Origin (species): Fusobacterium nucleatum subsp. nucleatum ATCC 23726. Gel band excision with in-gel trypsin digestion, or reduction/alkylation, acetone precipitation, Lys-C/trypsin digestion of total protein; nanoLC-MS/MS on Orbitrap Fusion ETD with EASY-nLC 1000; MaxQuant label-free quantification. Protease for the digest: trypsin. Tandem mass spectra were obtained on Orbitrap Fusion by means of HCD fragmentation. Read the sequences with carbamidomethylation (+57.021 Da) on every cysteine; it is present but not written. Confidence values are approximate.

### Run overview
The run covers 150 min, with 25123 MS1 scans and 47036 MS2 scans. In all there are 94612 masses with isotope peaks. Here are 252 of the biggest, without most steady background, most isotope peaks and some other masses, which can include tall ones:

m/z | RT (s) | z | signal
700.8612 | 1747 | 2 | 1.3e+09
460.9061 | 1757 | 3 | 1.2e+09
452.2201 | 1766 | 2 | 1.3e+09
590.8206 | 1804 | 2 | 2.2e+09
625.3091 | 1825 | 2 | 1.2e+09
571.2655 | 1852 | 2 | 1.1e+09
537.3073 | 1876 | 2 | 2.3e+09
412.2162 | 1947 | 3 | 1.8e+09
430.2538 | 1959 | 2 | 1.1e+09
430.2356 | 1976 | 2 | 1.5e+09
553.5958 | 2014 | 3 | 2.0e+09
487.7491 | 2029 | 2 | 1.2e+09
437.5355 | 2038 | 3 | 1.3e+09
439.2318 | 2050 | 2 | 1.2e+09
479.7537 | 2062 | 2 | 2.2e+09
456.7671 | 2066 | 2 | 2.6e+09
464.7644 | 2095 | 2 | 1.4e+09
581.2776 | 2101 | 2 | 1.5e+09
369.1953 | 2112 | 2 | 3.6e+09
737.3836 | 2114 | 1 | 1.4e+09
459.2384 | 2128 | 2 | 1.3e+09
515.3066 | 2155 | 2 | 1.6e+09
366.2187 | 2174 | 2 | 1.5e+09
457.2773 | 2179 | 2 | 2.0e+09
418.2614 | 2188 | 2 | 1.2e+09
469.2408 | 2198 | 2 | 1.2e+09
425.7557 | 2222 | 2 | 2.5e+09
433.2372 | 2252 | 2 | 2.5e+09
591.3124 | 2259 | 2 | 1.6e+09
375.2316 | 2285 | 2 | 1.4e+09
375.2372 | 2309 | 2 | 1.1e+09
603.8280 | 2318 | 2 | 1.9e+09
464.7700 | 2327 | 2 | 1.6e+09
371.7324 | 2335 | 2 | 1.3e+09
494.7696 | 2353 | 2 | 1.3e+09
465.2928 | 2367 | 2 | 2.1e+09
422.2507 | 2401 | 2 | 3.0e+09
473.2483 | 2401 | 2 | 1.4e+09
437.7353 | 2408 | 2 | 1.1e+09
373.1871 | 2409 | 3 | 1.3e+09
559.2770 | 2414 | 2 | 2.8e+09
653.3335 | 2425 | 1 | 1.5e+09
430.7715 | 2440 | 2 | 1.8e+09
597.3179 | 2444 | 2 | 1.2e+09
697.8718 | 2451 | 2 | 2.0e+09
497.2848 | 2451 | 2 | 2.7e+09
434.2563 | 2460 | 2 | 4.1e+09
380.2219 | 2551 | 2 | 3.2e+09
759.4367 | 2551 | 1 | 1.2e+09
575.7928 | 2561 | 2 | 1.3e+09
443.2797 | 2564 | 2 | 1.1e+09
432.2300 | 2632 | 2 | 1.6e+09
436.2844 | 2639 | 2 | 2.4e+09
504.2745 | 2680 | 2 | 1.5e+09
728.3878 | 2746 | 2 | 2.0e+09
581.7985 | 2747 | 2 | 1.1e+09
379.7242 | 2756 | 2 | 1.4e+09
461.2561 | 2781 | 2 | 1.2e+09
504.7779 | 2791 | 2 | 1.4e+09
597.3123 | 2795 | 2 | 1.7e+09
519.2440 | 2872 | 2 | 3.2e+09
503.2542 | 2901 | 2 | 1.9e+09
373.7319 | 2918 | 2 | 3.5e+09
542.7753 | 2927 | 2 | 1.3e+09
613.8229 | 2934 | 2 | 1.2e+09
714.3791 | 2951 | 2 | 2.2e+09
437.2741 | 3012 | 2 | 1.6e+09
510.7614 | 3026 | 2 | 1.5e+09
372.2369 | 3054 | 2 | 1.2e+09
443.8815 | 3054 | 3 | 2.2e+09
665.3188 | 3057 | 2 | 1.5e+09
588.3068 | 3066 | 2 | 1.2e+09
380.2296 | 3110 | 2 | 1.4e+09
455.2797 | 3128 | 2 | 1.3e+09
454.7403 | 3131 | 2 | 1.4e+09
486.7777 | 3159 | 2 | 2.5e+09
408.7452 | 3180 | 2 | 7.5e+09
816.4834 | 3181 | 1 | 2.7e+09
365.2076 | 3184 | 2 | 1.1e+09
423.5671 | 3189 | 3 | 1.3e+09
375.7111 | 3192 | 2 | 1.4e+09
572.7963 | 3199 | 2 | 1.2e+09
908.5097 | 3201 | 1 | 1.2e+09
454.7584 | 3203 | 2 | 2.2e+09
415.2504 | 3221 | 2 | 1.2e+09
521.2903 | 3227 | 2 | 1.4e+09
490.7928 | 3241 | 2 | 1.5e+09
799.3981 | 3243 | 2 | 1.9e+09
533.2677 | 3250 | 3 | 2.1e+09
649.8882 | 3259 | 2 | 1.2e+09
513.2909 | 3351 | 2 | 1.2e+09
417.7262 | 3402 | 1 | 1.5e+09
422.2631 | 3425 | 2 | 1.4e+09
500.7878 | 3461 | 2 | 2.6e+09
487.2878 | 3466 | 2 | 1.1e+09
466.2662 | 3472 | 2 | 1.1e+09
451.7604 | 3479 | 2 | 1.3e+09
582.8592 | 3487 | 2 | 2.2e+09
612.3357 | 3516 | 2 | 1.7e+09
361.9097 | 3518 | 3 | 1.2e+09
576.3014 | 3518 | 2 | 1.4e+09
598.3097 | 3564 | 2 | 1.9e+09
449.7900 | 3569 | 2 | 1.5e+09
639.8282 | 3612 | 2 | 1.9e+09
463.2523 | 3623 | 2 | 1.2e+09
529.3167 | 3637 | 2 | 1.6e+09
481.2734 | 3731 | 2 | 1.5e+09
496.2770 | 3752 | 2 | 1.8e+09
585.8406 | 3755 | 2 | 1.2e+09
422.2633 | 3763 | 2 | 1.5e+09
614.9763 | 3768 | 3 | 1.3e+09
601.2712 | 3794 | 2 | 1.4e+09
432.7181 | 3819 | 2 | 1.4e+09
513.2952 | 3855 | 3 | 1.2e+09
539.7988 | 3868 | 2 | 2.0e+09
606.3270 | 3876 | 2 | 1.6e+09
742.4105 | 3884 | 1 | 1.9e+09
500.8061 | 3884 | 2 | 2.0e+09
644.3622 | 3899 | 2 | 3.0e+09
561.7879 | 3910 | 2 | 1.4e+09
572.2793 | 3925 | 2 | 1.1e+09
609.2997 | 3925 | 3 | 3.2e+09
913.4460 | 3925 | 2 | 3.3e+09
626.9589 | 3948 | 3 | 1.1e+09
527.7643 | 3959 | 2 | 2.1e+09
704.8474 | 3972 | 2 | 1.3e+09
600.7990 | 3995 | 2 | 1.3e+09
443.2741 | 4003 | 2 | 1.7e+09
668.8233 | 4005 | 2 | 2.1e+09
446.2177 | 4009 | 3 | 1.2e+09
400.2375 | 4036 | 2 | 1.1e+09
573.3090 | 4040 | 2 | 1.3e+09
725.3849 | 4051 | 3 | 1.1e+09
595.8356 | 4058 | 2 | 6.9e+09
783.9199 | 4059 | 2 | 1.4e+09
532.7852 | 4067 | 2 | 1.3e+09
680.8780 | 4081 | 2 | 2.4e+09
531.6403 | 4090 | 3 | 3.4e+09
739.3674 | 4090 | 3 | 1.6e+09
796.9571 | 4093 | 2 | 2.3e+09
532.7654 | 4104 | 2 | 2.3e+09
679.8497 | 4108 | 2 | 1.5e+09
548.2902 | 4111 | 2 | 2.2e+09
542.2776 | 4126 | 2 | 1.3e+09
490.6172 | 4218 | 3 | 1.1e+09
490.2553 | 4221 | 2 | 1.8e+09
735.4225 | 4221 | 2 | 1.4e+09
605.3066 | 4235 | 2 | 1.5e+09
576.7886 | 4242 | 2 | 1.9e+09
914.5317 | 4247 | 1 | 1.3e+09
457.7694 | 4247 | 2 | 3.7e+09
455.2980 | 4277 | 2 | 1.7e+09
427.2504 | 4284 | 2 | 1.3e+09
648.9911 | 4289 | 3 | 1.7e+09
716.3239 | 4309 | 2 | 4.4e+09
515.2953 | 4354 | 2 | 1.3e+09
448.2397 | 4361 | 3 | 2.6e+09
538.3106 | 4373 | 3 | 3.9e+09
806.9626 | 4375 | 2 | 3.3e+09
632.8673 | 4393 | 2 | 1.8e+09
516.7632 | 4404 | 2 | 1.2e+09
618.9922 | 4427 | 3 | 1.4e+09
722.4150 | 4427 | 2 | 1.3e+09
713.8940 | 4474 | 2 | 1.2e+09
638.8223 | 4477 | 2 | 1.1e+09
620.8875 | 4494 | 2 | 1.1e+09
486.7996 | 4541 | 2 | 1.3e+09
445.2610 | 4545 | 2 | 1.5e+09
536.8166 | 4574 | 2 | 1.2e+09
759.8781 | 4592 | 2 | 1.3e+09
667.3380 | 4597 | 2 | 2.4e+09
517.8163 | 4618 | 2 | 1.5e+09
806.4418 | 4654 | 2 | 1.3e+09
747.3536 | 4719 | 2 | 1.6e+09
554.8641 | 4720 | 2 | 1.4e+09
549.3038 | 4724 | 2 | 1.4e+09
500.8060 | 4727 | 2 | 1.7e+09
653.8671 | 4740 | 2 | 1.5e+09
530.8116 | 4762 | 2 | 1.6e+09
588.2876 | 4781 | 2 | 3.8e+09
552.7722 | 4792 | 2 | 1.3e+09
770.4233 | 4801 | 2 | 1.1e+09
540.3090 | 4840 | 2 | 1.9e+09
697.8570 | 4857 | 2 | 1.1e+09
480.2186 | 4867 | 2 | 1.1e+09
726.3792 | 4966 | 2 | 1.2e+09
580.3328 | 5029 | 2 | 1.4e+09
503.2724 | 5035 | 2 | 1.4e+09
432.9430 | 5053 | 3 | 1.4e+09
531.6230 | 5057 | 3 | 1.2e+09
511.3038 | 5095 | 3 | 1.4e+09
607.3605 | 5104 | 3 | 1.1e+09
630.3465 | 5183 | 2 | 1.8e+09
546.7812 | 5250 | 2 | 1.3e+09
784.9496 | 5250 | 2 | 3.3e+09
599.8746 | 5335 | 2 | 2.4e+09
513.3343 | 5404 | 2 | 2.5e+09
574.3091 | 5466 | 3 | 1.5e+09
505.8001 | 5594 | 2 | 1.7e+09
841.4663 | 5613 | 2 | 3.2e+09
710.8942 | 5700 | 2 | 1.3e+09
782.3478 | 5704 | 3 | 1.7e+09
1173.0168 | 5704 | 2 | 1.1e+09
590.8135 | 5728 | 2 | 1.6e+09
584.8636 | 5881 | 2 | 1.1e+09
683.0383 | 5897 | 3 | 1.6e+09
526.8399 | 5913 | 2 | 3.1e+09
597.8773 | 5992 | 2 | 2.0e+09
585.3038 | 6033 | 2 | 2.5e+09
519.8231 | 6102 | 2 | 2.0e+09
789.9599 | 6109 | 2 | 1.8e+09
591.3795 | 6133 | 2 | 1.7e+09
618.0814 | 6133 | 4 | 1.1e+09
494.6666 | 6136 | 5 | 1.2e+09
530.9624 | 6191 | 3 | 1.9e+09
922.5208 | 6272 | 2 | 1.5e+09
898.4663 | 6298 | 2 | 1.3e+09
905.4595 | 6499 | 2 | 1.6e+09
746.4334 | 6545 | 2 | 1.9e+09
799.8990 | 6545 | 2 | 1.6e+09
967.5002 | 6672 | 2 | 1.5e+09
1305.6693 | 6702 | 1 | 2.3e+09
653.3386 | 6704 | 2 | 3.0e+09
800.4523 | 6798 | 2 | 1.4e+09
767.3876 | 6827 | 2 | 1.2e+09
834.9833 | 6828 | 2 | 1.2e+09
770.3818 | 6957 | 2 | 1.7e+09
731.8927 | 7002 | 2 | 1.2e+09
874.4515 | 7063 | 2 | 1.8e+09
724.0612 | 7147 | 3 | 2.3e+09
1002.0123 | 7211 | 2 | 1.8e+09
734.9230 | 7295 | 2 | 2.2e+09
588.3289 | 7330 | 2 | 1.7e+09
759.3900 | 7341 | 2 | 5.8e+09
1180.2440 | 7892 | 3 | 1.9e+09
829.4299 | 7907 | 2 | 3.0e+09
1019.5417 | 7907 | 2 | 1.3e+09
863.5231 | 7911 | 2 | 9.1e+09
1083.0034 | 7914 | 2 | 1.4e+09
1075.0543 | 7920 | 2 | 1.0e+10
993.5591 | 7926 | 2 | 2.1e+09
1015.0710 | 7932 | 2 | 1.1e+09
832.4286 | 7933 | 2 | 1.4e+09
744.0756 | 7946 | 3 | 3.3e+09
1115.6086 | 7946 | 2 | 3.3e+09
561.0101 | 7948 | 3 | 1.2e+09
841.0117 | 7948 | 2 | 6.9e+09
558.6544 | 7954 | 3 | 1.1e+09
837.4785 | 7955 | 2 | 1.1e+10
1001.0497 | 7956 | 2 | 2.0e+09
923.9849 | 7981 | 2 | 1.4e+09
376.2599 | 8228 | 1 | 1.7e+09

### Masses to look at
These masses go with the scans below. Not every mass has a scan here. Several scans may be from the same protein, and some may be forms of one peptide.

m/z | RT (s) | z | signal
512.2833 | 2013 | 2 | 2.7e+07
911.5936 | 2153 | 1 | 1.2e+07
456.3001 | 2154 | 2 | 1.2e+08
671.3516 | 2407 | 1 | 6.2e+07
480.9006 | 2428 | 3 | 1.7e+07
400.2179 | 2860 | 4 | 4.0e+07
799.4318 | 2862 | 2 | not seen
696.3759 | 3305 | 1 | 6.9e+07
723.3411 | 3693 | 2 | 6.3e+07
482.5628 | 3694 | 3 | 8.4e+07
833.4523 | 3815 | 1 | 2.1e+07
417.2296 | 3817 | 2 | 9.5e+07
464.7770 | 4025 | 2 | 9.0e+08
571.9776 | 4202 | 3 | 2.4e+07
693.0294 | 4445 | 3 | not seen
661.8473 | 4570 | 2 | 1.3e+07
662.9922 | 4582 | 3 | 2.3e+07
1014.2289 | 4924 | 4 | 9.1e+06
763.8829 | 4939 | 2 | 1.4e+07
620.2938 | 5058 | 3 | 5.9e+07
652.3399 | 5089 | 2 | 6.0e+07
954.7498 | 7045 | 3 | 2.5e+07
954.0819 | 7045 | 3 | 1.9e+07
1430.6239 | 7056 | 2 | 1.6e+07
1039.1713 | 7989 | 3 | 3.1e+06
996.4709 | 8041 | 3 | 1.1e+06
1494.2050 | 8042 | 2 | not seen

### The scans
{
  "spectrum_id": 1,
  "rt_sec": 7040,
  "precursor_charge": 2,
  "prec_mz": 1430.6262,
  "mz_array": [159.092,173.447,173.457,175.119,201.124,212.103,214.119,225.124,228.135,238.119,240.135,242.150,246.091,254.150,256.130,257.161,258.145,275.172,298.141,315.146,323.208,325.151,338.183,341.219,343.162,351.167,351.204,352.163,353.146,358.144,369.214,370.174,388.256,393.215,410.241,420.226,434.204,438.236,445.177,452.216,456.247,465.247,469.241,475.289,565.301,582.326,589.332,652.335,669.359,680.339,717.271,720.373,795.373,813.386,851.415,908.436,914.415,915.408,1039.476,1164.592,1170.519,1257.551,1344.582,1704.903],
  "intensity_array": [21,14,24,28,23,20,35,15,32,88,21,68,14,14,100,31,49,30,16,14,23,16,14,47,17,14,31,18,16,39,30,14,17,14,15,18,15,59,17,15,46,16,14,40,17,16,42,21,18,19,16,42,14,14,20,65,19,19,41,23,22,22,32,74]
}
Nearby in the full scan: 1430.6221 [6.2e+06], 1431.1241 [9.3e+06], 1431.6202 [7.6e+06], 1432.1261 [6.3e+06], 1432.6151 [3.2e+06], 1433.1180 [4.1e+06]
Assigned peaks: 214.12 b2, 238.12 int. PGT-H2O, 256.13 int. PGT, 257.16 y2-H2O, 258.15 y2-NH3, 275.17 y2, 351.17 b4-NH3, 358.14 int. PME, 369.21 int. PGTL, 370.17 int. NPGT, 388.26 y3, 445.18 int. SPME, 452.22 b5-NH3, 456.25 int. PGTLS, 469.24 b5, 475.29 y4, 565.30 b6-NH3, 582.33 b6, 589.33 y5, 652.34 b7-NH3, 669.36 b7, 717.27 int. PMEMNN, 720.37 y6, 851.42 y7, 908.44 y8, 1039.48 y9, 1170.52 y10, 1257.55 y11, 1344.58 y12
Best candidate: VNPGTLSPMEMNNMSSMMGMMNSIQK
Conf.: probable
Source protein: Uncharacterized protein (HMPREF0397_1246, D5RDG1)

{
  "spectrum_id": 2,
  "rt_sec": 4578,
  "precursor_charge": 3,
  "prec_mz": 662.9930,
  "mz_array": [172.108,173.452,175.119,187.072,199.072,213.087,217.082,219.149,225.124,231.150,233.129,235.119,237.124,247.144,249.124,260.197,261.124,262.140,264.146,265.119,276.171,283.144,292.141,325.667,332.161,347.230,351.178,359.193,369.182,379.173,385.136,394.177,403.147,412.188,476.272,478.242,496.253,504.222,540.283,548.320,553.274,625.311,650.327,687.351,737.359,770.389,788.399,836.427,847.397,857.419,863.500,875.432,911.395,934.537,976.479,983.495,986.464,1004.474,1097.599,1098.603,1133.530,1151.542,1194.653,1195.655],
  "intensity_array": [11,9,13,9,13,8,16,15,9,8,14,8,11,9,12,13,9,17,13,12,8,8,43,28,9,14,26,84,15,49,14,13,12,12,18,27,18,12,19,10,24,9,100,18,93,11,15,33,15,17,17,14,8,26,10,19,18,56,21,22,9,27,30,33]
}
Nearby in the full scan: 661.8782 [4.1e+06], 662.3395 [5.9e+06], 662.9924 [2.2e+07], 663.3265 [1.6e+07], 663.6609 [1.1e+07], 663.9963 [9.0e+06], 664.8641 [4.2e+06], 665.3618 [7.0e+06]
Assigned peaks: 199.07 int. SE-H2O, 213.09 int. PD, 217.08 int. SE, 219.15 int. FV-CO, 235.12 int. HP, 237.12 int. TY-CO, 247.14 int. FV, 249.12 int. FT, 262.14 y2, 265.12 int. TY, 276.17 b2, 292.14 int. PGH, 325.67 y6++, 359.19 y3, 369.18 y7++, 379.17 int. SPGH, 394.18 int. FTY-H2O, 412.19 int. FTY, 478.24 y4-H2O, 496.25 y4, 504.22 int. PGHPD, 540.28 b4, 553.27 y5, 650.33 y6, 687.35 b5, 737.36 y7, 770.39 b6-H2O, 788.40 b6, 836.43 y8, 847.40 y15-H2O++, 857.42 b7-H2O, 875.43 b7, 976.48 a8, 983.50 y9, 986.46 b8-H2O, 1004.47 b8, 1133.53 b9-H2O, 1151.54 b9
Best candidate: KFTYFTSEFVSPGHPDK
Conf.: secure
Source protein: S-adenosylmethionine synthase (metK, Q8RGE5)
Likely also present: KPYAAVYEIIR/2 at m/z 661.88, with 175.12 y1, 863.50 y7, 934.54 y8, 1097.60 y9, 1194.65 y10

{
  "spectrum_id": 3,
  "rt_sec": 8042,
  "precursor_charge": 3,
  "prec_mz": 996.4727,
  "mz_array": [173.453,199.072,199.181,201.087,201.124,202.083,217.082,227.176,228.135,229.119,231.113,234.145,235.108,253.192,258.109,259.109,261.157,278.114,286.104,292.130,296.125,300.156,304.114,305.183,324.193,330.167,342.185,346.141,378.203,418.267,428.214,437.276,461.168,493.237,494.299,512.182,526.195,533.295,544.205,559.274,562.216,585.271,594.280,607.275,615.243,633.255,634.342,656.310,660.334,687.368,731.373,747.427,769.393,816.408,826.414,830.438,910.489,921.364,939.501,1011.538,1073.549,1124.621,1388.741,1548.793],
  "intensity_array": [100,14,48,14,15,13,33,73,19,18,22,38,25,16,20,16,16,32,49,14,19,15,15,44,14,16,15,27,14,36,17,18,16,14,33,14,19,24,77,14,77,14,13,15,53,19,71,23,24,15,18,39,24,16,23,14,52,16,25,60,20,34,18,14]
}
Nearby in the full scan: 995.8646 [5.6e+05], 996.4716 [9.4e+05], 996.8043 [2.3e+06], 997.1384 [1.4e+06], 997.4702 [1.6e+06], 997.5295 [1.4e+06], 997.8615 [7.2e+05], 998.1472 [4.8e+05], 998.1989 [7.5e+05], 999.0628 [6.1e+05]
Assigned peaks: 199.07 int. DT-H2O, 201.12 y4-NH3++, 202.08 int. SN, 217.08 int. DT, 228.14 int. AGV, 229.12 int. DI, 231.11 a2, 234.15 y2, 235.11 int. FS, 259.11 b2, 278.11 int. YN, 286.10 int. SDT-H2O, 292.13 int. QY, 300.16 int. DIA, 304.11 int. SDT, 305.18 y3, 330.17 int. ITD, 346.14 b3, 378.20 int. LTY, 418.27 y4, 461.17 b4, 533.30 y5, 544.21 b5-H2O, 562.22 b5, 615.24 b6-H2O, 633.26 b6, 634.34 y6, 747.43 y7, 910.49 y8, 921.36 b9, 1011.54 y9, 1124.62 y10, 1548.79 y13
Best candidate: [Gln->pyro-Glu]-QFSDTASNSQYAGVYNFLTYITDIASK
Conf.: secure
Source protein: Uncharacterized protein (HMPREF0397_1246, D5RDG1)

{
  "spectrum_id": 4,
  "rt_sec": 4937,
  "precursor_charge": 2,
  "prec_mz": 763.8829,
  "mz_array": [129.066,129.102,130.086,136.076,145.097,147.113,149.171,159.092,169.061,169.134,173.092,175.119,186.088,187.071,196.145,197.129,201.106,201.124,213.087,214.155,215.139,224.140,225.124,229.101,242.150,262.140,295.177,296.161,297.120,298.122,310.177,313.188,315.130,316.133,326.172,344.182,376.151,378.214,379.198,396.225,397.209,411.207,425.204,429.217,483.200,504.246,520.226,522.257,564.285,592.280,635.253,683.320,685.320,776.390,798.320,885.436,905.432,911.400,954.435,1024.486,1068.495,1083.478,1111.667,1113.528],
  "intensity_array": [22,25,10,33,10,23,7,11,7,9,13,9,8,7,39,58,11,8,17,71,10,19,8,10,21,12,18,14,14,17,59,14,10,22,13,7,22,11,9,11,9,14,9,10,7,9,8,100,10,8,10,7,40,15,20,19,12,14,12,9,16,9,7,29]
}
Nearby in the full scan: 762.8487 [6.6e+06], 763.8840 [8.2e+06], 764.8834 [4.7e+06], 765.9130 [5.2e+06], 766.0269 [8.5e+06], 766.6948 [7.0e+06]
Assigned peaks: 129.10 y1-H2O, 130.09 y1-NH3, 136.08 immonium Y, 145.10 int. AT-CO, 147.11 y1, 173.09 int. AT, 201.11 int. PM-CO, 201.12 int. SI, 213.09 int. PD, 214.16 a2, 224.14 b2-H2O, 225.12 b2-NH3, 229.10 int. PM, 242.15 b2, 295.18 b3-H2O, 296.16 b3-NH3, 298.12 int. PMS-H2O, 310.18 y2, 313.19 b3, 316.13 int. PMS, 376.15 int. YPD, 396.23 b4-H2O, 397.21 b4-NH3, 425.20 y3, 429.22 int. PMSI, 504.25 y4-H2O, 522.26 y4, 592.28 int. PMSIY, 685.32 y5, 885.44 y7, 1113.53 y9
Best candidate: QIATPMSIYPDYK
Conf.: secure
Source protein: L-rhamnonate dehydratase (HMPREF0397_0445, D5RB60)

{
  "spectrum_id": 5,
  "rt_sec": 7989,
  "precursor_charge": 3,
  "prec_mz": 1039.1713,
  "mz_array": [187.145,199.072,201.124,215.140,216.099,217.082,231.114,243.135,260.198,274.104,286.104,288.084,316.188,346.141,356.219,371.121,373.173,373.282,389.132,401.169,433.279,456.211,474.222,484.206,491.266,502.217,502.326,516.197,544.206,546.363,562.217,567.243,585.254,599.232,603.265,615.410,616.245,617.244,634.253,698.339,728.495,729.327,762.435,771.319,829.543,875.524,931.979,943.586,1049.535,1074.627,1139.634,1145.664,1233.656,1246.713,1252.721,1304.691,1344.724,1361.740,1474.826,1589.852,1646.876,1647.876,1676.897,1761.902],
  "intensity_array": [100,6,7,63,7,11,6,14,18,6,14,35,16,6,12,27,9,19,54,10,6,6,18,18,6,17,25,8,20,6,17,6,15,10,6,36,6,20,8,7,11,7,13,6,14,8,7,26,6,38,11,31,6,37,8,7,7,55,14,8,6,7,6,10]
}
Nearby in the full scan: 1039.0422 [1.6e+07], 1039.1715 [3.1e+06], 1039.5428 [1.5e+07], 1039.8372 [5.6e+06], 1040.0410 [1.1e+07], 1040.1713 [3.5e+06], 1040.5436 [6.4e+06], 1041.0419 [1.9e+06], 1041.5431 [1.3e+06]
Relative to scan 3, the neutral mass is about 128.10 Da heavier. The peaks in common include scan 3's b3 and b5. Shifted by that mass: that scan's y3 to 433.28 (y4 here), y4 to 546.36 (y5 here), y6 to 762.44 (y7 here), y7 to 875.52 (y8 here), y9 to 1139.63 (y10 here).
Assigned peaks: 231.11 a2, 346.14 b3, 433.28 y4, 544.21 b5-H2O, 546.36 y5, 562.22 b5, 762.44 y7, 875.52 y8, 1139.63 y10, 1252.72 y11, 1676.90 y14
Best candidate: [Gln->pyro-Glu]-QFSDTASNSQYAGVYNFLTYITDIASKK
Conf.: probable
Source protein: Uncharacterized protein (HMPREF0397_1246, D5RDG1)
Likely also present: TLTDGDIDTAMNTILELIK/2 at m/z 1039.04, with 215.14 b2, 260.20 y2, 316.19 b3, 373.28 y3, 502.33 y4, 603.27 b6, 615.41 y5, 728.50 y6, 829.54 y7, 943.59 y8, 1074.63 y9, 1145.66 y10, 1246.71 y11, 1361.74 y12, 1474.83 y13, 1589.85 y14, 1646.88 y15, 1761.90 y16

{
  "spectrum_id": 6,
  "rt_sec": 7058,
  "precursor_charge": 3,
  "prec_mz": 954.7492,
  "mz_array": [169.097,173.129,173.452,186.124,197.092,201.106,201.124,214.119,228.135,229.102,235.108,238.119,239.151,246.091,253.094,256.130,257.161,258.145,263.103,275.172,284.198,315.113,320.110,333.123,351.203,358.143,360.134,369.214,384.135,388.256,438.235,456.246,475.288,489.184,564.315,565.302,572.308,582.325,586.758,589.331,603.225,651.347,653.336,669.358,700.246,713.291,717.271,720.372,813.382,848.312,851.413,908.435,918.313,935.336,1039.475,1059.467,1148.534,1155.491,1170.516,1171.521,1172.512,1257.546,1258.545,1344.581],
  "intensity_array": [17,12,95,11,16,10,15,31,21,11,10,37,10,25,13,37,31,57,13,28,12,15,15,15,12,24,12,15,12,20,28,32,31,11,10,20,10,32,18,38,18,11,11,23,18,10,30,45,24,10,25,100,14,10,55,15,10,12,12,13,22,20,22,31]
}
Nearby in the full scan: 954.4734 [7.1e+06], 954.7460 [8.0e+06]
Assigned peaks: 186.12 a2, 197.09 b2-NH3, 214.12 b2, 257.16 y2-H2O, 258.15 y2-NH3, 275.17 y2, 315.11 int. MNS-H2O, 320.11 int. MMG, 333.12 int. MNS, 360.13 int. MNN, 369.21 int. ALSP, 388.26 y3, 475.29 y4, 572.31 y5-NH3, 589.33 y5, 720.37 y6, 851.41 y7, 908.44 y8, 1039.48 y9, 1170.52 y10, 1171.52 y10 M+1, 1344.58 y12
Best candidate: VNPGALSPM[Oxidation]EMNNM[Oxidation]SSMMGMMNSIQK
Conf.: outside chance
Next best: VNPGALSPMEM[Oxidation]NNM[Oxidation]SSMMGMMNSIQK [outside chance]; VNPGALSPM[Oxidation]EM[Oxidation]NNMSSMMGMMNSIQK [outside chance]
Source protein: a variant or close relative of Uncharacterized protein (HMPREF0397_1246, D5RDG1)

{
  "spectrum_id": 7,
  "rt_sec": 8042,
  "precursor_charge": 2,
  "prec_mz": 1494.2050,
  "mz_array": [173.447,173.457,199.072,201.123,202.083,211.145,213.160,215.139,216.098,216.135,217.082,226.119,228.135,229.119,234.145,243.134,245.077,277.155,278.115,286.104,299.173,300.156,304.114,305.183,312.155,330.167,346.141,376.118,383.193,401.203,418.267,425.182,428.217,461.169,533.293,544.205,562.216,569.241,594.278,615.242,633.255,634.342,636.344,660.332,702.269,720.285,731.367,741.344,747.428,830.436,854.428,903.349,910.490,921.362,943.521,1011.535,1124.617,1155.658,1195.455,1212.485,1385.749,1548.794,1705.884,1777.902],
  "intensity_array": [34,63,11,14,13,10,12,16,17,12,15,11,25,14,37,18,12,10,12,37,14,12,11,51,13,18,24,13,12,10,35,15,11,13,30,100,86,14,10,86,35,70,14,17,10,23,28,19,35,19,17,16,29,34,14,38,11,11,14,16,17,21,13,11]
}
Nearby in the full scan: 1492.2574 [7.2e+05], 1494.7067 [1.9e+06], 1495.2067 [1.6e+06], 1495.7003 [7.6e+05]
Same neutral mass as scan 3, in a different charge state and at about the same time. Recurring here: that scan's y4, y5, y6, y7, y8, y9, y10 and y13.
Assigned peaks: 199.07 int. DT-H2O, 201.12 int. DI-CO, 202.08 int. SN, 215.14 int. LT, 216.10 int. SQ, 216.14 y2-H2O, 217.08 int. DT, 228.14 int. AGV, 229.12 int. DI, 234.15 y2, 277.16 int. YI, 278.12 int. YN, 286.10 int. SDT-H2O, 300.16 int. DIA, 304.11 int. SDT, 305.18 y3, 312.16 int. ITD-H2O, 330.17 int. ITD, 346.14 b3, 401.20 int. TDIA, 418.27 y4, 425.18 int. YNF, 461.17 b4, 533.29 y5, 544.21 b5-H2O, 562.22 b5, 615.24 b6-H2O, 633.26 b6, 634.34 y6, 702.27 b7-H2O, 720.29 b7, 747.43 y7, 903.35 b9-H2O, 910.49 y8, 921.36 b9, 1011.54 y9, 1124.62 y10, 1195.46 b11-NH3, 1212.49 b11, 1548.79 y13
Best candidate: [Gln->pyro-Glu]-QFSDTASNSQYAGVYNFLTYITDIASK
Conf.: secure
Source protein: Uncharacterized protein (HMPREF0397_1246, D5RDG1)

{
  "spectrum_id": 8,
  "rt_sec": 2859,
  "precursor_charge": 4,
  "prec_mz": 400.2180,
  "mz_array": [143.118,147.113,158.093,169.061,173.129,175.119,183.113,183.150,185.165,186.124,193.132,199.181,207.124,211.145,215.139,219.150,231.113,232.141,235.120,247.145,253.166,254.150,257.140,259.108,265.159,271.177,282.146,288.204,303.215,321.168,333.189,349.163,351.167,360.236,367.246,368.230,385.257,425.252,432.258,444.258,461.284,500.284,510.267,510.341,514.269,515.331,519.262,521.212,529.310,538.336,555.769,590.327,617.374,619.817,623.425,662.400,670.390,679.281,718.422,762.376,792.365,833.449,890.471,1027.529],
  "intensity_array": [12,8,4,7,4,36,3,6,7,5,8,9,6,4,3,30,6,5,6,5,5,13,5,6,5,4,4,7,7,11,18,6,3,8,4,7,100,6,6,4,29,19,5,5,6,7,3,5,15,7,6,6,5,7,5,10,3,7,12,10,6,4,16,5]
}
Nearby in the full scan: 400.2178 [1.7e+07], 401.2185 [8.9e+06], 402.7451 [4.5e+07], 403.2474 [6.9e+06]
Assigned peaks: 147.11 y1, 219.15 a2, 247.15 b2, 303.22 y2, 349.16 int. GGPH, 360.24 y3, 444.26 y4-NH3, 461.28 y4, 514.27 y10++, 617.37 y6, 619.82 b13++, 718.42 y7, 833.45 y8, 890.47 y9, 1027.53 y10
Best candidate: FVIGGPHGDTGVTGRK
Conf.: secure
Source protein: S-adenosylmethionine synthase (metK, Q8RGE5)

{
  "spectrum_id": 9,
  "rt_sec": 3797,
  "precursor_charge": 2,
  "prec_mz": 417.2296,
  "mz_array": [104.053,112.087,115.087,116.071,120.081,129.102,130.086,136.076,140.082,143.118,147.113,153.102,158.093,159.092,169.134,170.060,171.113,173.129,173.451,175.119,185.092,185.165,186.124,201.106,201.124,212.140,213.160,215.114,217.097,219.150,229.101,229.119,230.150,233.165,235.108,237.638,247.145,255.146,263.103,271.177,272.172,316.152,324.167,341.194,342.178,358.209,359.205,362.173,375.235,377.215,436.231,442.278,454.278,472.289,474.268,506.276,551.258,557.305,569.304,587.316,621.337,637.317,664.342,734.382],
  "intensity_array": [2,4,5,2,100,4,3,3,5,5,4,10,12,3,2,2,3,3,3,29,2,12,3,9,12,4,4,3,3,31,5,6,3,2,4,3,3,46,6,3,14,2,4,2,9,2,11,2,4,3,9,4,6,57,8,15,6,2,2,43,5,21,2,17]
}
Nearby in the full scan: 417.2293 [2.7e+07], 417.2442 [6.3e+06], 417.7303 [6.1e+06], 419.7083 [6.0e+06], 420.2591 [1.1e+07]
Assigned peaks: 112.09 immonium R-NH3, 120.08 immonium F, 158.09 y1-NH3, 173.13 int. LS-CO, 175.12 y1, 185.09 int. SP, 201.12 int. LS, 219.15 a2, 229.12 int. DL, 235.11 int. FD-CO, 247.15 b2, 255.15 y2-NH3, 263.10 int. FD, 272.17 y2, 316.15 int. DLS, 341.19 y3-H2O, 342.18 y3-NH3, 359.21 y3, 362.17 b3, 454.28 y4-H2O, 472.29 y4, 569.30 y5-H2O, 587.32 y5, 734.38 y6
Best candidate: VFDLSPR
Conf.: secure
Source protein: S-adenosylmethionine synthase (metK, Q8RGE5)

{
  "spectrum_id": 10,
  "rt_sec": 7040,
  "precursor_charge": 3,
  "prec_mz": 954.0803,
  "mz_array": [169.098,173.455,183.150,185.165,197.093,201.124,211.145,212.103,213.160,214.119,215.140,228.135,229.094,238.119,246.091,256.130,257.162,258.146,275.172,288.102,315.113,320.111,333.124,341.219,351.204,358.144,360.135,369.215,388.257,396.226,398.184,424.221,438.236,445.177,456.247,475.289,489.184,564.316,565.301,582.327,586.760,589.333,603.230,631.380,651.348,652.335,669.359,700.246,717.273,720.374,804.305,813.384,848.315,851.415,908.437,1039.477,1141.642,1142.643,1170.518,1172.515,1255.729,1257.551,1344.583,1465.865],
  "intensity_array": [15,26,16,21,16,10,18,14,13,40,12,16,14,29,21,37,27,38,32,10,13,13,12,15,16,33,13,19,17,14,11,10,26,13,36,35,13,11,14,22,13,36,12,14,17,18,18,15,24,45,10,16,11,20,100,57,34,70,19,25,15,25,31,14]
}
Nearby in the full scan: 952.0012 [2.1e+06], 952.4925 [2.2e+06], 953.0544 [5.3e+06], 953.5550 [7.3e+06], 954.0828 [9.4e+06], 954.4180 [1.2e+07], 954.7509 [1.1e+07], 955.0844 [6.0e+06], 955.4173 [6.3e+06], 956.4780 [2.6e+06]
Same neutral mass as scan 1, in a different charge state and at about the same time. Recurring here: scan 1's y5, y6, y7, y8, y9, y10, y11 and y12.
Assigned peaks: 197.09 b2-NH3, 201.12 int. LS, 212.10 int. NP, 214.12 b2, 215.14 int. TL, 229.09 int. NN, 238.12 int. PGT-H2O, 246.09 int. MN, 256.13 int. PGT, 257.16 y2-H2O, 258.15 y2-NH3, 275.17 y2, 315.11 int. NMS-H2O, 320.11 int. MMG, 333.12 int. NMS, 358.14 int. PME, 360.14 int. MNN, 369.22 int. PGTL, 388.26 y3, 445.18 int. SPME, 456.25 int. PGTLS, 475.29 y4, 489.18 int. PMEM, 564.32 b6-H2O, 565.30 b6-NH3, 582.33 b6, 589.33 y5, 603.23 int. PMEMN, 651.35 b7-H2O, 652.34 b7-NH3, 669.36 b7, 717.27 int. PMEMNN, 720.37 y6, 851.42 y7, 908.44 y8, 1039.48 y9, 1170.52 y10, 1257.55 y11, 1344.58 y12
Best candidate: VNPGTLSPMEMNNMSSMMGMMNSIQK
Conf.: secure
Source protein: Uncharacterized protein (HMPREF0397_1246, D5RDG1)

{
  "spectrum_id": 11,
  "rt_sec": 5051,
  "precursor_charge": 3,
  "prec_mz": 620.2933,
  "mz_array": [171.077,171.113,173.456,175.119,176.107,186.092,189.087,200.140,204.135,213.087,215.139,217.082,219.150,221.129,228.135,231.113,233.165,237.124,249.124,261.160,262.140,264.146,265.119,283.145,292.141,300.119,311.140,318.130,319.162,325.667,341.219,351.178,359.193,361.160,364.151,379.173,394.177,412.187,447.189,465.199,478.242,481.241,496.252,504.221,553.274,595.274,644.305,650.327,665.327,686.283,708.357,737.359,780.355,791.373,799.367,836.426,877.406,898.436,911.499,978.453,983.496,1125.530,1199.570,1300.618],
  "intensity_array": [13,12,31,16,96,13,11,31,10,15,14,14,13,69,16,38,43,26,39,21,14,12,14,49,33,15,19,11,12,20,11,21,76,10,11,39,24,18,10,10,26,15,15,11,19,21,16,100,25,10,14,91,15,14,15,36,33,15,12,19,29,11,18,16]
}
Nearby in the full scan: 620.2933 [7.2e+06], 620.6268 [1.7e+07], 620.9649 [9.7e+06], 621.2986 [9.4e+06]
Relative to scan 2, this peptide measures about 128.10 Da lighter. Shared peaks include that scan's y3, y4, y5, y6, y6++, y7, y8 and y9. Shifted by that mass: that scan's b4 to 412.19 (b3 here).
Assigned peaks: 171.08 int. TS-H2O, 189.09 int. TS, 213.09 int. PD, 217.08 int. SE, 221.13 a2, 231.11 b2-H2O, 237.12 int. TY-CO, 249.12 b2, 262.14 y2, 265.12 int. TY, 283.15 int. YF-CO, 292.14 int. PGH, 300.12 int. TSE-H2O, 311.14 int. YF, 318.13 int. TSE, 325.67 y6++, 359.19 y3, 364.15 int. SEF, 379.17 int. SPGH, 394.18 b3-H2O, 412.19 b3, 465.20 int. FTSE, 478.24 y4-H2O, 496.25 y4, 504.22 int. PGHPD, 553.27 y5, 650.33 y6, 737.36 y7, 799.37 b14++, 836.43 y8, 983.50 y9, 1199.57 y11, 1300.62 y12
Best candidate: FTYFTSEFVSPGHPDK
Conf.: secure
Source protein: S-adenosylmethionine synthase (metK, Q8RGE5)
Likely also present: FITPDFVEDR/2 at m/z 619.81, with 175.12 y1, 261.16 b2, 665.33 y5, 780.36 y6, 877.41 y7, 978.45 y8

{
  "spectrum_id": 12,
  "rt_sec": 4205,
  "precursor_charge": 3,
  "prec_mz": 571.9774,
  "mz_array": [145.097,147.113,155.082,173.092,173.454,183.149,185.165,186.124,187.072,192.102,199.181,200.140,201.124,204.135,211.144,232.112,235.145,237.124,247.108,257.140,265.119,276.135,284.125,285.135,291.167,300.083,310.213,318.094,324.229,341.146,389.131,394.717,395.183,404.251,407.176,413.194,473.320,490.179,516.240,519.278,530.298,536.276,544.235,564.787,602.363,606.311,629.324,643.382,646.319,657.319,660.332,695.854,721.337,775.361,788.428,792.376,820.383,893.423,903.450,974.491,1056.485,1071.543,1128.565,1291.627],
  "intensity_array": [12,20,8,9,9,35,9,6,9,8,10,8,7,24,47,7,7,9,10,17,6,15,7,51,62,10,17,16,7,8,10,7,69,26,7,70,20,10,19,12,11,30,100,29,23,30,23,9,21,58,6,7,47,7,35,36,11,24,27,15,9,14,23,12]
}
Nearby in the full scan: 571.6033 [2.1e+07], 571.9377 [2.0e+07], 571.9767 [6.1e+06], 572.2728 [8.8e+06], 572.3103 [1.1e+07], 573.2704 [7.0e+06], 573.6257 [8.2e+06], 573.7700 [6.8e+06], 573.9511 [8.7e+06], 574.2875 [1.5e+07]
Assigned peaks: 147.11 y1, 183.15 a2, 200.14 y3-NH3++, 211.14 b2, 284.13 int. PAD, 310.21 int. PLV, 324.23 b3, 341.15 int. GPAD, 394.72 y7++, 473.32 y4, 530.30 int. PLVYG, 536.28 y10++, 564.79 y11++, 602.36 y5, 643.38 b6, 646.32 y12++, 695.85 y13++, 788.43 y7, 903.45 y8, 974.49 y9, 1071.54 y10, 1128.57 y11, 1291.63 y12
Best candidate: IPLVYGPADGEEGLRK
Conf.: secure
Source protein: L-rhamnonate dehydratase (HMPREF0397_0445, D5RB60)

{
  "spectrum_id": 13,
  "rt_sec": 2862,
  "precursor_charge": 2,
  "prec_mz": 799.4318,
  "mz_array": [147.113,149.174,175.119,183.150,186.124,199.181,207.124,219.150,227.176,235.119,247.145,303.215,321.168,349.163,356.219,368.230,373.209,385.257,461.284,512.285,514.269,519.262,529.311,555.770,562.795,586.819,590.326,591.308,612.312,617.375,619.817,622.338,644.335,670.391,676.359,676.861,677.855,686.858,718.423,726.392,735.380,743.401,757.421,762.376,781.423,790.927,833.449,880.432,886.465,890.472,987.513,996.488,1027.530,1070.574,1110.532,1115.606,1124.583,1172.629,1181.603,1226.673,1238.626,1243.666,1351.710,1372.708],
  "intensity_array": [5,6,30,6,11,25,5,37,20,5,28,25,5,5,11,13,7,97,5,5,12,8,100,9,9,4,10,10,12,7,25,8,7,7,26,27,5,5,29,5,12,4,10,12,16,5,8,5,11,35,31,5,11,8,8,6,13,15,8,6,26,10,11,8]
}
Same neutral mass as scan 8, in a different charge state and at about the same time. Recurring here: scan 8's y2, y4, y6, y7, y8, y9, y10 and y10++.
Assigned peaks: 147.11 y1, 219.15 a2, 247.15 b2, 303.22 y2, 349.16 int. GGPH, 461.28 y4, 514.27 y10++, 562.80 y11++, 591.31 y12++, 617.38 y6, 619.82 b13++, 676.36 y14++, 676.86 y14++ M+1, 718.42 y7, 833.45 y8, 880.43 b9, 890.47 y9, 1027.53 y10, 1124.58 y11, 1181.60 y12, 1238.63 b13, 1351.71 y14
Best candidate: FVIGGPHGDTGVTGRK
Conf.: probable
Source protein: S-adenosylmethionine synthase (metK, Q8RGE5)

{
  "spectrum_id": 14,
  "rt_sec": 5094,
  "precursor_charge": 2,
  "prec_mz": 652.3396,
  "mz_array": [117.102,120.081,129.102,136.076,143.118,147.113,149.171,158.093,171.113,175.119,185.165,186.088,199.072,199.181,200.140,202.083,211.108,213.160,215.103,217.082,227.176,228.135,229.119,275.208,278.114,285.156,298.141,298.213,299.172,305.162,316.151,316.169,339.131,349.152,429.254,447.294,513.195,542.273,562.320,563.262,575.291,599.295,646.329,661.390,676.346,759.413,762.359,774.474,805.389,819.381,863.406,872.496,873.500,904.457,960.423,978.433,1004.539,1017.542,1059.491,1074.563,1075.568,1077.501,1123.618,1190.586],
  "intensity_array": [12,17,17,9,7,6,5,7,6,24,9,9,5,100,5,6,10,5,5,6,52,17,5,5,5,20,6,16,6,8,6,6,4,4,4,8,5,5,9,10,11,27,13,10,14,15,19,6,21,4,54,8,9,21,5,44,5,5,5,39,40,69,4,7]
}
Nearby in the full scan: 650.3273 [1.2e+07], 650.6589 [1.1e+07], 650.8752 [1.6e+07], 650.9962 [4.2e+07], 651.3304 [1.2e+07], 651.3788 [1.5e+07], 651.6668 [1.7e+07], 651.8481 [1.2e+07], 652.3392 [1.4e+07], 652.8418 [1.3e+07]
Assigned peaks: 120.08 immonium F, 136.08 immonium Y, 158.09 y1-NH3, 175.12 y1, 185.17 int. IV-CO, 199.07 int. DT-H2O, 199.18 a2, 213.16 int. IV, 215.10 int. VD, 217.08 int. DT, 227.18 b2, 278.11 int. YGG, 298.14 int. VDT-H2O, 305.16 y2-NH3, 316.15 int. VDT, 542.27 y4, 599.30 y5, 762.36 y6, 863.41 y7, 960.42 y8-H2O, 978.43 y8, 1059.49 y9-H2O, 1077.50 y9, 1190.59 y10
Best candidate: IIVDTYGGYFR
Conf.: secure
Source protein: a variant or close relative of S-adenosylmethionine synthase (metK, Q8RGE5)
Likely also present: IIAMILAGGQGTR/2 at m/z 650.88, with 298.21 b3, 429.25 b4, 575.29 y6, 646.33 y7, 759.41 y8, 872.50 y9

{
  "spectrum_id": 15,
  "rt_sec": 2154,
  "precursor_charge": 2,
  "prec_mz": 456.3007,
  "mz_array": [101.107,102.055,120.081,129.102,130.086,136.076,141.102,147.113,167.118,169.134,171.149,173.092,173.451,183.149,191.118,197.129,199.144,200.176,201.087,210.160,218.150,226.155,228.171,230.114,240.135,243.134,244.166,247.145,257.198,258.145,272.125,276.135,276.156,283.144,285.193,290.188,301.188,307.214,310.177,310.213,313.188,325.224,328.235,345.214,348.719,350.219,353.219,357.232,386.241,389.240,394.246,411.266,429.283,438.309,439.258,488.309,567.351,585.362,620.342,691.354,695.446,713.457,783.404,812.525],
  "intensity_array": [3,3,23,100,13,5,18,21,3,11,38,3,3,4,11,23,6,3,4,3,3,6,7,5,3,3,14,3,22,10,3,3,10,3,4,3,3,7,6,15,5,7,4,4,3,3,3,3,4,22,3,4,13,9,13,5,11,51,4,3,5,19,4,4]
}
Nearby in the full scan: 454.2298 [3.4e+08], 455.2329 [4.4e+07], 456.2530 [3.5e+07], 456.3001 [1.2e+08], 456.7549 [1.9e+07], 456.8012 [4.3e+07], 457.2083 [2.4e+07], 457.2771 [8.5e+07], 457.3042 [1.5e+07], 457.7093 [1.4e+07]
Assigned peaks: 101.11 immonium K, 102.06 immonium E, 129.10 y1-H2O, 130.09 y1-NH3, 147.11 y1, 171.15 a2, 199.14 b2, 258.15 y2-H2O, 276.16 y2, 310.21 b3-NH3, 325.22 int. VKP, 348.72 y6-NH3++, 357.23 y6++, 389.24 y3, 438.31 int. KPVL, 439.26 int. PVLE, 488.31 y4, 567.35 y5-H2O, 585.36 y5, 695.45 y6-H2O, 713.46 y6, 812.53 y7
Best candidate: VVKPVLEK
Conf.: secure
Source protein: S-adenosylmethionine synthase (metK, Q8RGE5)

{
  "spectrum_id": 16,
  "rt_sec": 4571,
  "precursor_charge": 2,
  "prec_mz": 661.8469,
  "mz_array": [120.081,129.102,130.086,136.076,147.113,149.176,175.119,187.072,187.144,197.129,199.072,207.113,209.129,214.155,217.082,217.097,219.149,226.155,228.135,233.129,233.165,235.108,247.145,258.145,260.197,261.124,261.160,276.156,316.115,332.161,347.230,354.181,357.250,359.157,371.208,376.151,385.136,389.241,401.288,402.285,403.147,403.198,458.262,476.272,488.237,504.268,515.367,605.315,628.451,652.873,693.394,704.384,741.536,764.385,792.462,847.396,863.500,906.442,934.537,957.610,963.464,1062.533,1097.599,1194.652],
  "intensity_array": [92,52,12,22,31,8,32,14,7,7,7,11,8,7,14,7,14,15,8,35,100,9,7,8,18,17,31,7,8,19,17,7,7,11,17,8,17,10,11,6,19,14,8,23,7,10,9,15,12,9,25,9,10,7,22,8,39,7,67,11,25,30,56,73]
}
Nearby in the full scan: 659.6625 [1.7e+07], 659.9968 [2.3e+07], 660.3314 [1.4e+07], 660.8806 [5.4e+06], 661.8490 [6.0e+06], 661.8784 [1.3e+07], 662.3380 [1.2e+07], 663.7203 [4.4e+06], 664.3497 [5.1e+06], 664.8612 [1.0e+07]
Assigned peaks: 120.08 immonium F, 129.10 y1-H2O, 130.09 y1-NH3, 147.11 y1, 233.17 a2, 258.15 y2-H2O, 261.16 b2, 276.16 y2, 359.16 int. VGSD, 389.24 y3, 504.27 y4, 605.32 y5, 704.38 y6, 906.44 y8, 963.46 y9, 1062.53 y10
Best candidate: FIVGSDVTDIEK
Conf.: secure
Source protein: L-rhamnonate dehydratase (HMPREF0397_0445, D5RB60)
Likely also present: KPYAAVYEIIR/2 at m/z 661.88, with 175.12 y1, 226.16 b2, 401.29 y3, 693.39 y5, 792.46 y6, 863.50 y7, 934.54 y8, 1097.60 y9, 1194.65 y10

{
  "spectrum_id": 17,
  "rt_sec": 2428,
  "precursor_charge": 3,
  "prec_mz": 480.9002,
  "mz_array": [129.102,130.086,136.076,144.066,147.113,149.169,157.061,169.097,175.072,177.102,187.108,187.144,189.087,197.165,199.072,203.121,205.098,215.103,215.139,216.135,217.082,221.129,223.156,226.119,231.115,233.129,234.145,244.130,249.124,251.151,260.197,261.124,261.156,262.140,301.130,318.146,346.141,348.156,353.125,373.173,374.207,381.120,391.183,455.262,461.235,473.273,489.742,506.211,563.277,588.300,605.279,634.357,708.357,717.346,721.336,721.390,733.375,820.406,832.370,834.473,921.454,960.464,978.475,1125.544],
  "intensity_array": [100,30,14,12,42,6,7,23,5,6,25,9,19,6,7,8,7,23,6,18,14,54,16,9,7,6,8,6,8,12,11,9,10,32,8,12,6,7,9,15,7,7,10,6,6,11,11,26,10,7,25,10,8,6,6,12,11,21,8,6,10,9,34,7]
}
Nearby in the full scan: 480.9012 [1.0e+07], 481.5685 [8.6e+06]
Assigned peaks: 129.10 y1-H2O, 130.09 y1-NH3, 147.11 y1, 187.11 a2, 215.10 b2, 244.13 y2-H2O, 262.14 y2, 373.17 y3-H2O, 374.21 int. GTSK, 391.18 y3, 461.24 y8++, 489.74 y9++, 506.21 y4, 563.28 y10++, 605.28 y5, 733.38 y6, 820.41 y7, 921.45 y8, 960.46 y9-H2O, 978.48 y9, 1125.54 y10
Best candidate: VDTFGTSKVDEDK
Conf.: secure
Source protein: S-adenosylmethionine synthase (metK, Q8RGE5)

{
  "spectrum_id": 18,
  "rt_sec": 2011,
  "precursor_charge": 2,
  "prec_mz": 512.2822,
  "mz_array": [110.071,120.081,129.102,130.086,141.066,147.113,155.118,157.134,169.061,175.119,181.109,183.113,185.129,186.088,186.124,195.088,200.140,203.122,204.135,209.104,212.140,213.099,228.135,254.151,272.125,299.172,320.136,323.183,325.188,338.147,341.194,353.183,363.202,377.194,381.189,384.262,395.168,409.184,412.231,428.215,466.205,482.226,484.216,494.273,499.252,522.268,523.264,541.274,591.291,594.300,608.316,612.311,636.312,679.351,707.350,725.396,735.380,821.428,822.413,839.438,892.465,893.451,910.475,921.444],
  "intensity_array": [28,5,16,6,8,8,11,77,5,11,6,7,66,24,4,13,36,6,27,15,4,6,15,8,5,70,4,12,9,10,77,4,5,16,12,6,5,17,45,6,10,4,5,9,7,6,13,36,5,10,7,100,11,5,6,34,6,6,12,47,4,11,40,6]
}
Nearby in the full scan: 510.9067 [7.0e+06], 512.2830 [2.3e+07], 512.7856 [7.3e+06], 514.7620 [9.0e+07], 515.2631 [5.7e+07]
Assigned peaks: 110.07 immonium H, 129.10 y1-H2O, 130.09 y1-NH3, 147.11 y1, 157.13 a2, 181.11 int. AH-CO, 185.13 b2, 186.09 int. AN, 186.12 y2-H2O, 195.09 int. HG, 200.14 int. NL-CO, 204.14 y2, 209.10 int. AH, 228.14 int. NL, 272.13 int. AEA, 299.17 b3, 320.14 int. EAH-H2O, 323.18 y3-H2O, 338.15 int. EAH, 341.19 y3, 363.20 y7++, 395.17 int. EAHG, 409.18 int. AEAH, 412.23 y4, 428.22 int. NLAE, 523.26 y5-H2O, 541.27 y5, 594.30 y6-H2O, 612.31 y6, 725.40 y7, 821.43 y8-H2O, 822.41 y8-NH3, 839.44 y8, 892.47 y9-H2O, 893.45 y9-NH3, 910.48 y9
Best candidate: IANLAEAHGK
Conf.: secure
Source protein: L-rhamnonate dehydratase (HMPREF0397_0445, D5RB60)

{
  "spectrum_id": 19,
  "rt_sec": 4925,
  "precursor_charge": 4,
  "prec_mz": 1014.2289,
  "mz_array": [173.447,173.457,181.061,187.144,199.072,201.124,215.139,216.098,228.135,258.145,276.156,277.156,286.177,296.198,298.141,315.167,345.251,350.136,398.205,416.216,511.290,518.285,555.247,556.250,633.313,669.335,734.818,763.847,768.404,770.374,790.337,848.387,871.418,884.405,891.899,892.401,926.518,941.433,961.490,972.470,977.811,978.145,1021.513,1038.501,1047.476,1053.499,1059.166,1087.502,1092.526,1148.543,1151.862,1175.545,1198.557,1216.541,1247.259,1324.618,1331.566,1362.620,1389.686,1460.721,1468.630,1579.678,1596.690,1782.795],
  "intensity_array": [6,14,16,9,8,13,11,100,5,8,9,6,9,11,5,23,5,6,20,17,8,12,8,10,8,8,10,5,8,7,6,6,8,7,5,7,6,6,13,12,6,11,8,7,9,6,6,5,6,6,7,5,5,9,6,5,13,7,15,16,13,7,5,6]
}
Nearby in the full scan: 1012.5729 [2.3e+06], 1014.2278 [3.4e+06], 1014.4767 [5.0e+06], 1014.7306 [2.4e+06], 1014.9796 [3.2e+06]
Assigned peaks: 187.14 int. TL-CO, 199.07 b2-NH3, 201.12 int. VT, 215.14 int. TL, 216.10 b2, 228.14 int. QV, 258.15 y2-H2O, 276.16 y2, 286.18 int. TLA, 298.14 b3-NH3, 315.17 b3, 350.14 int. AYD, 398.21 b4-H2O, 416.22 b4, 511.29 b5-H2O, 518.29 y4, 633.31 y5, 734.82 y12++, 770.37 y6, 790.34 y13-NH3++, 848.39 y14++, 871.42 y7, 891.90 y15++, 892.40 y15++ M+1, 941.43 y16++, 972.47 y8, 977.81 y26+++, 978.15 y26+++ M+1, 1038.50 y18-H2O++, 1059.17 y28+++, 1087.50 y9, 1148.54 y20++, 1151.86 y30+++, 1175.55 y31+++, 1216.54 y10, 1331.57 y11, 1468.63 y12, 1596.69 y13, 1782.80 y15
Best candidate: SQVTLAYDEN[Deamidated]GKVDHVDSIVVSVQHDEDTTHDEIEK isolated at M+1
Conf.: favoured
Next best: SQVTLAYDENGKVDHVDSIVVSVQHDEDTTHDEIEK isolated at M+2 [outside chance]
Source protein: S-adenosylmethionine synthase (metK, Q8RGE5)

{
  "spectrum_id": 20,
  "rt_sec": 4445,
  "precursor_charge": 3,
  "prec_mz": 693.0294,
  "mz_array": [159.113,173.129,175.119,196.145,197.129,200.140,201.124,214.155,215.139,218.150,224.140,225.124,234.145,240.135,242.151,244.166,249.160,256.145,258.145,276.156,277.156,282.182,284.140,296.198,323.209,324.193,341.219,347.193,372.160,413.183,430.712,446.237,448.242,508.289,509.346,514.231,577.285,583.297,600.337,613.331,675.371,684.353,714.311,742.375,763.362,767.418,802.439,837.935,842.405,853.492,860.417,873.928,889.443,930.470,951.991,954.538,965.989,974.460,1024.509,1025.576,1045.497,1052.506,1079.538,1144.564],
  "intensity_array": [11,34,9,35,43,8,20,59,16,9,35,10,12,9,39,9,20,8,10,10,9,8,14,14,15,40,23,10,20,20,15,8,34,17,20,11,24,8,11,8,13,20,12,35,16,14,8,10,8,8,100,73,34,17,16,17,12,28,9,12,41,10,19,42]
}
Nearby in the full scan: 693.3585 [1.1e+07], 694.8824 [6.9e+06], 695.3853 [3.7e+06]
Assigned peaks: 200.14 y2-H2O, 201.12 y2-NH3, 218.15 y2, 613.33 b5, 742.38 b6, 853.49 y8, 873.93 b15++, 889.44 b7, 930.47 b16++, 954.54 y9, 965.99 b17++, 1024.51 a8, 1025.58 y10, 1052.51 b8
Best candidate: VRDELEFYATGPRPDLAK
Conf.: secure
Source protein: L-rhamnonate dehydratase (HMPREF0397_0445, D5RB60)

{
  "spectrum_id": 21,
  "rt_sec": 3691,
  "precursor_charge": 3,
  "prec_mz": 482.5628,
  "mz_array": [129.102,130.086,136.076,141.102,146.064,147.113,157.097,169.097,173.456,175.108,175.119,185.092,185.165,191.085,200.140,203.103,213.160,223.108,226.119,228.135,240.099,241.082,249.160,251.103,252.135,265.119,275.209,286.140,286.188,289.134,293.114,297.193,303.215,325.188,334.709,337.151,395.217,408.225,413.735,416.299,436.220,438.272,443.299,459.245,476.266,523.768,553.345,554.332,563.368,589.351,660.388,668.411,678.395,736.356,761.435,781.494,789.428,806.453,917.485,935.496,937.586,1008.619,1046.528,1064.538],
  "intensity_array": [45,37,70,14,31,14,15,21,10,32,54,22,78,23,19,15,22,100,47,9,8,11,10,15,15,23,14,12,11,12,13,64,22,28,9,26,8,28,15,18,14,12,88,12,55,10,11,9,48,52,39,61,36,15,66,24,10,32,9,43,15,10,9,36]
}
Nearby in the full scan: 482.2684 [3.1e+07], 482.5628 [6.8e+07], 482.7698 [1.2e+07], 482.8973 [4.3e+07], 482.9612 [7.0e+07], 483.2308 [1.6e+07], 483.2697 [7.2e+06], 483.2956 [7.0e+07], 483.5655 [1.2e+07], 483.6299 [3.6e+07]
Assigned peaks: 136.08 immonium Y, 175.12 y1, 191.09 a2, 200.14 y3-NH3++, 286.19 y2-NH3, 303.22 y2, 395.22 y6-NH3++, 416.30 y3, 459.25 y7-H2O++, 523.77 y8-H2O++, 563.37 y4, 660.39 y5-H2O, 678.40 y5, 789.43 y6-NH3, 806.45 y6, 917.49 y7-H2O, 935.50 y7, 1046.53 y8-H2O, 1064.54 y8
Best candidate: MSYEEQDFIKR
Conf.: secure
Source protein: Uncharacterized protein (HMPREF0397_1246, D5RDG1)

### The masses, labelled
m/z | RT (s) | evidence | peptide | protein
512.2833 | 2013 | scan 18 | IANLAEAHGK | L-rhamnonate dehydratase (D5RB60)
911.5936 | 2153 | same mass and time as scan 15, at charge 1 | VVKPVLEK | metK
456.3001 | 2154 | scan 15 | VVKPVLEK | metK
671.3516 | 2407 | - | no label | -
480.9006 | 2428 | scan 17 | VDTFGTSKVDEDK | metK
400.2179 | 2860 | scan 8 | FVIGGPHGDTGVTGRK | metK
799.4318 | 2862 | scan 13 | FVIGGPHGDTGVTGRK | metK
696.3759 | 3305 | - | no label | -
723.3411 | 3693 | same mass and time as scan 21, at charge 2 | MSYEEQDFIKR | Uncharacterized protein (D5RDG1)
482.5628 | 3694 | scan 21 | MSYEEQDFIKR | Uncharacterized protein (D5RDG1)
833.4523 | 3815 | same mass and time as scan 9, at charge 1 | VFDLSPR | metK
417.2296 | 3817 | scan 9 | VFDLSPR | metK
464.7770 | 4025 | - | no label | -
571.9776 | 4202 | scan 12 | IPLVYGPADGEEGLRK | L-rhamnonate dehydratase (D5RB60)
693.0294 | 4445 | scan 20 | VRDELEFYATGPRPDLAK | L-rhamnonate dehydratase (D5RB60)
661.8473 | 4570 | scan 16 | FIVGSDVTDIEK | L-rhamnonate dehydratase (D5RB60)
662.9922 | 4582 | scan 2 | KFTYFTSEFVSPGHPDK | metK
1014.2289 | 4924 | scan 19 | SQVTLAYDEN[Deamidated]GKVDHVDSIVVSVQHDEDTTHDEIEK isolated at M+1 (uncertain) | metK
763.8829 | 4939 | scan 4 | QIATPMSIYPDYK | L-rhamnonate dehydratase (D5RB60)
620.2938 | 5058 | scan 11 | FTYFTSEFVSPGHPDK | metK
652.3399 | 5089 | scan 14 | IIVDTYGGYFR | a variant or close relative of metK
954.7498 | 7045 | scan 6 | VNPGALSPM[Oxidation]EMNNM[Oxidation]SSMMGMMNSIQK (site uncertain) | a variant or close relative of Uncharacterized protein (D5RDG1)
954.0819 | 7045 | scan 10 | VNPGTLSPMEMNNMSSMMGMMNSIQK | Uncharacterized protein (D5RDG1)
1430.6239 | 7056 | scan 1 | VNPGTLSPMEMNNMSSMMGMMNSIQK | Uncharacterized protein (D5RDG1)
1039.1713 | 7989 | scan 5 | [Gln->pyro-Glu]-QFSDTASNSQYAGVYNFLTYITDIASKK | Uncharacterized protein (D5RDG1)
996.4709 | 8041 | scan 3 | [Gln->pyro-Glu]-QFSDTASNSQYAGVYNFLTYITDIASK | Uncharacterized protein (D5RDG1)
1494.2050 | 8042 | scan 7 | [Gln->pyro-Glu]-QFSDTASNSQYAGVYNFLTYITDIASK | Uncharacterized protein (D5RDG1)

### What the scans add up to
- Scans 1, 3, 5, 6, 7, 10 and 21: 5 peptides of Uncharacterized protein (HMPREF0397_1246, D5RDG1) or of its close relatives.
- Scans 2, 8, 9, 11, 13, 14, 15, 17 and 19: 8 peptides of S-adenosylmethionine synthase (metK, Q8RGE5) or of its close relatives.
- Scans 4, 12, 16, 18 and 20: 5 peptides of L-rhamnonate dehydratase (HMPREF0397_0445, D5RB60). These scans cover residues 35-47, 94-105, 154-171, 180-195 and 306-315 of its 396 residues.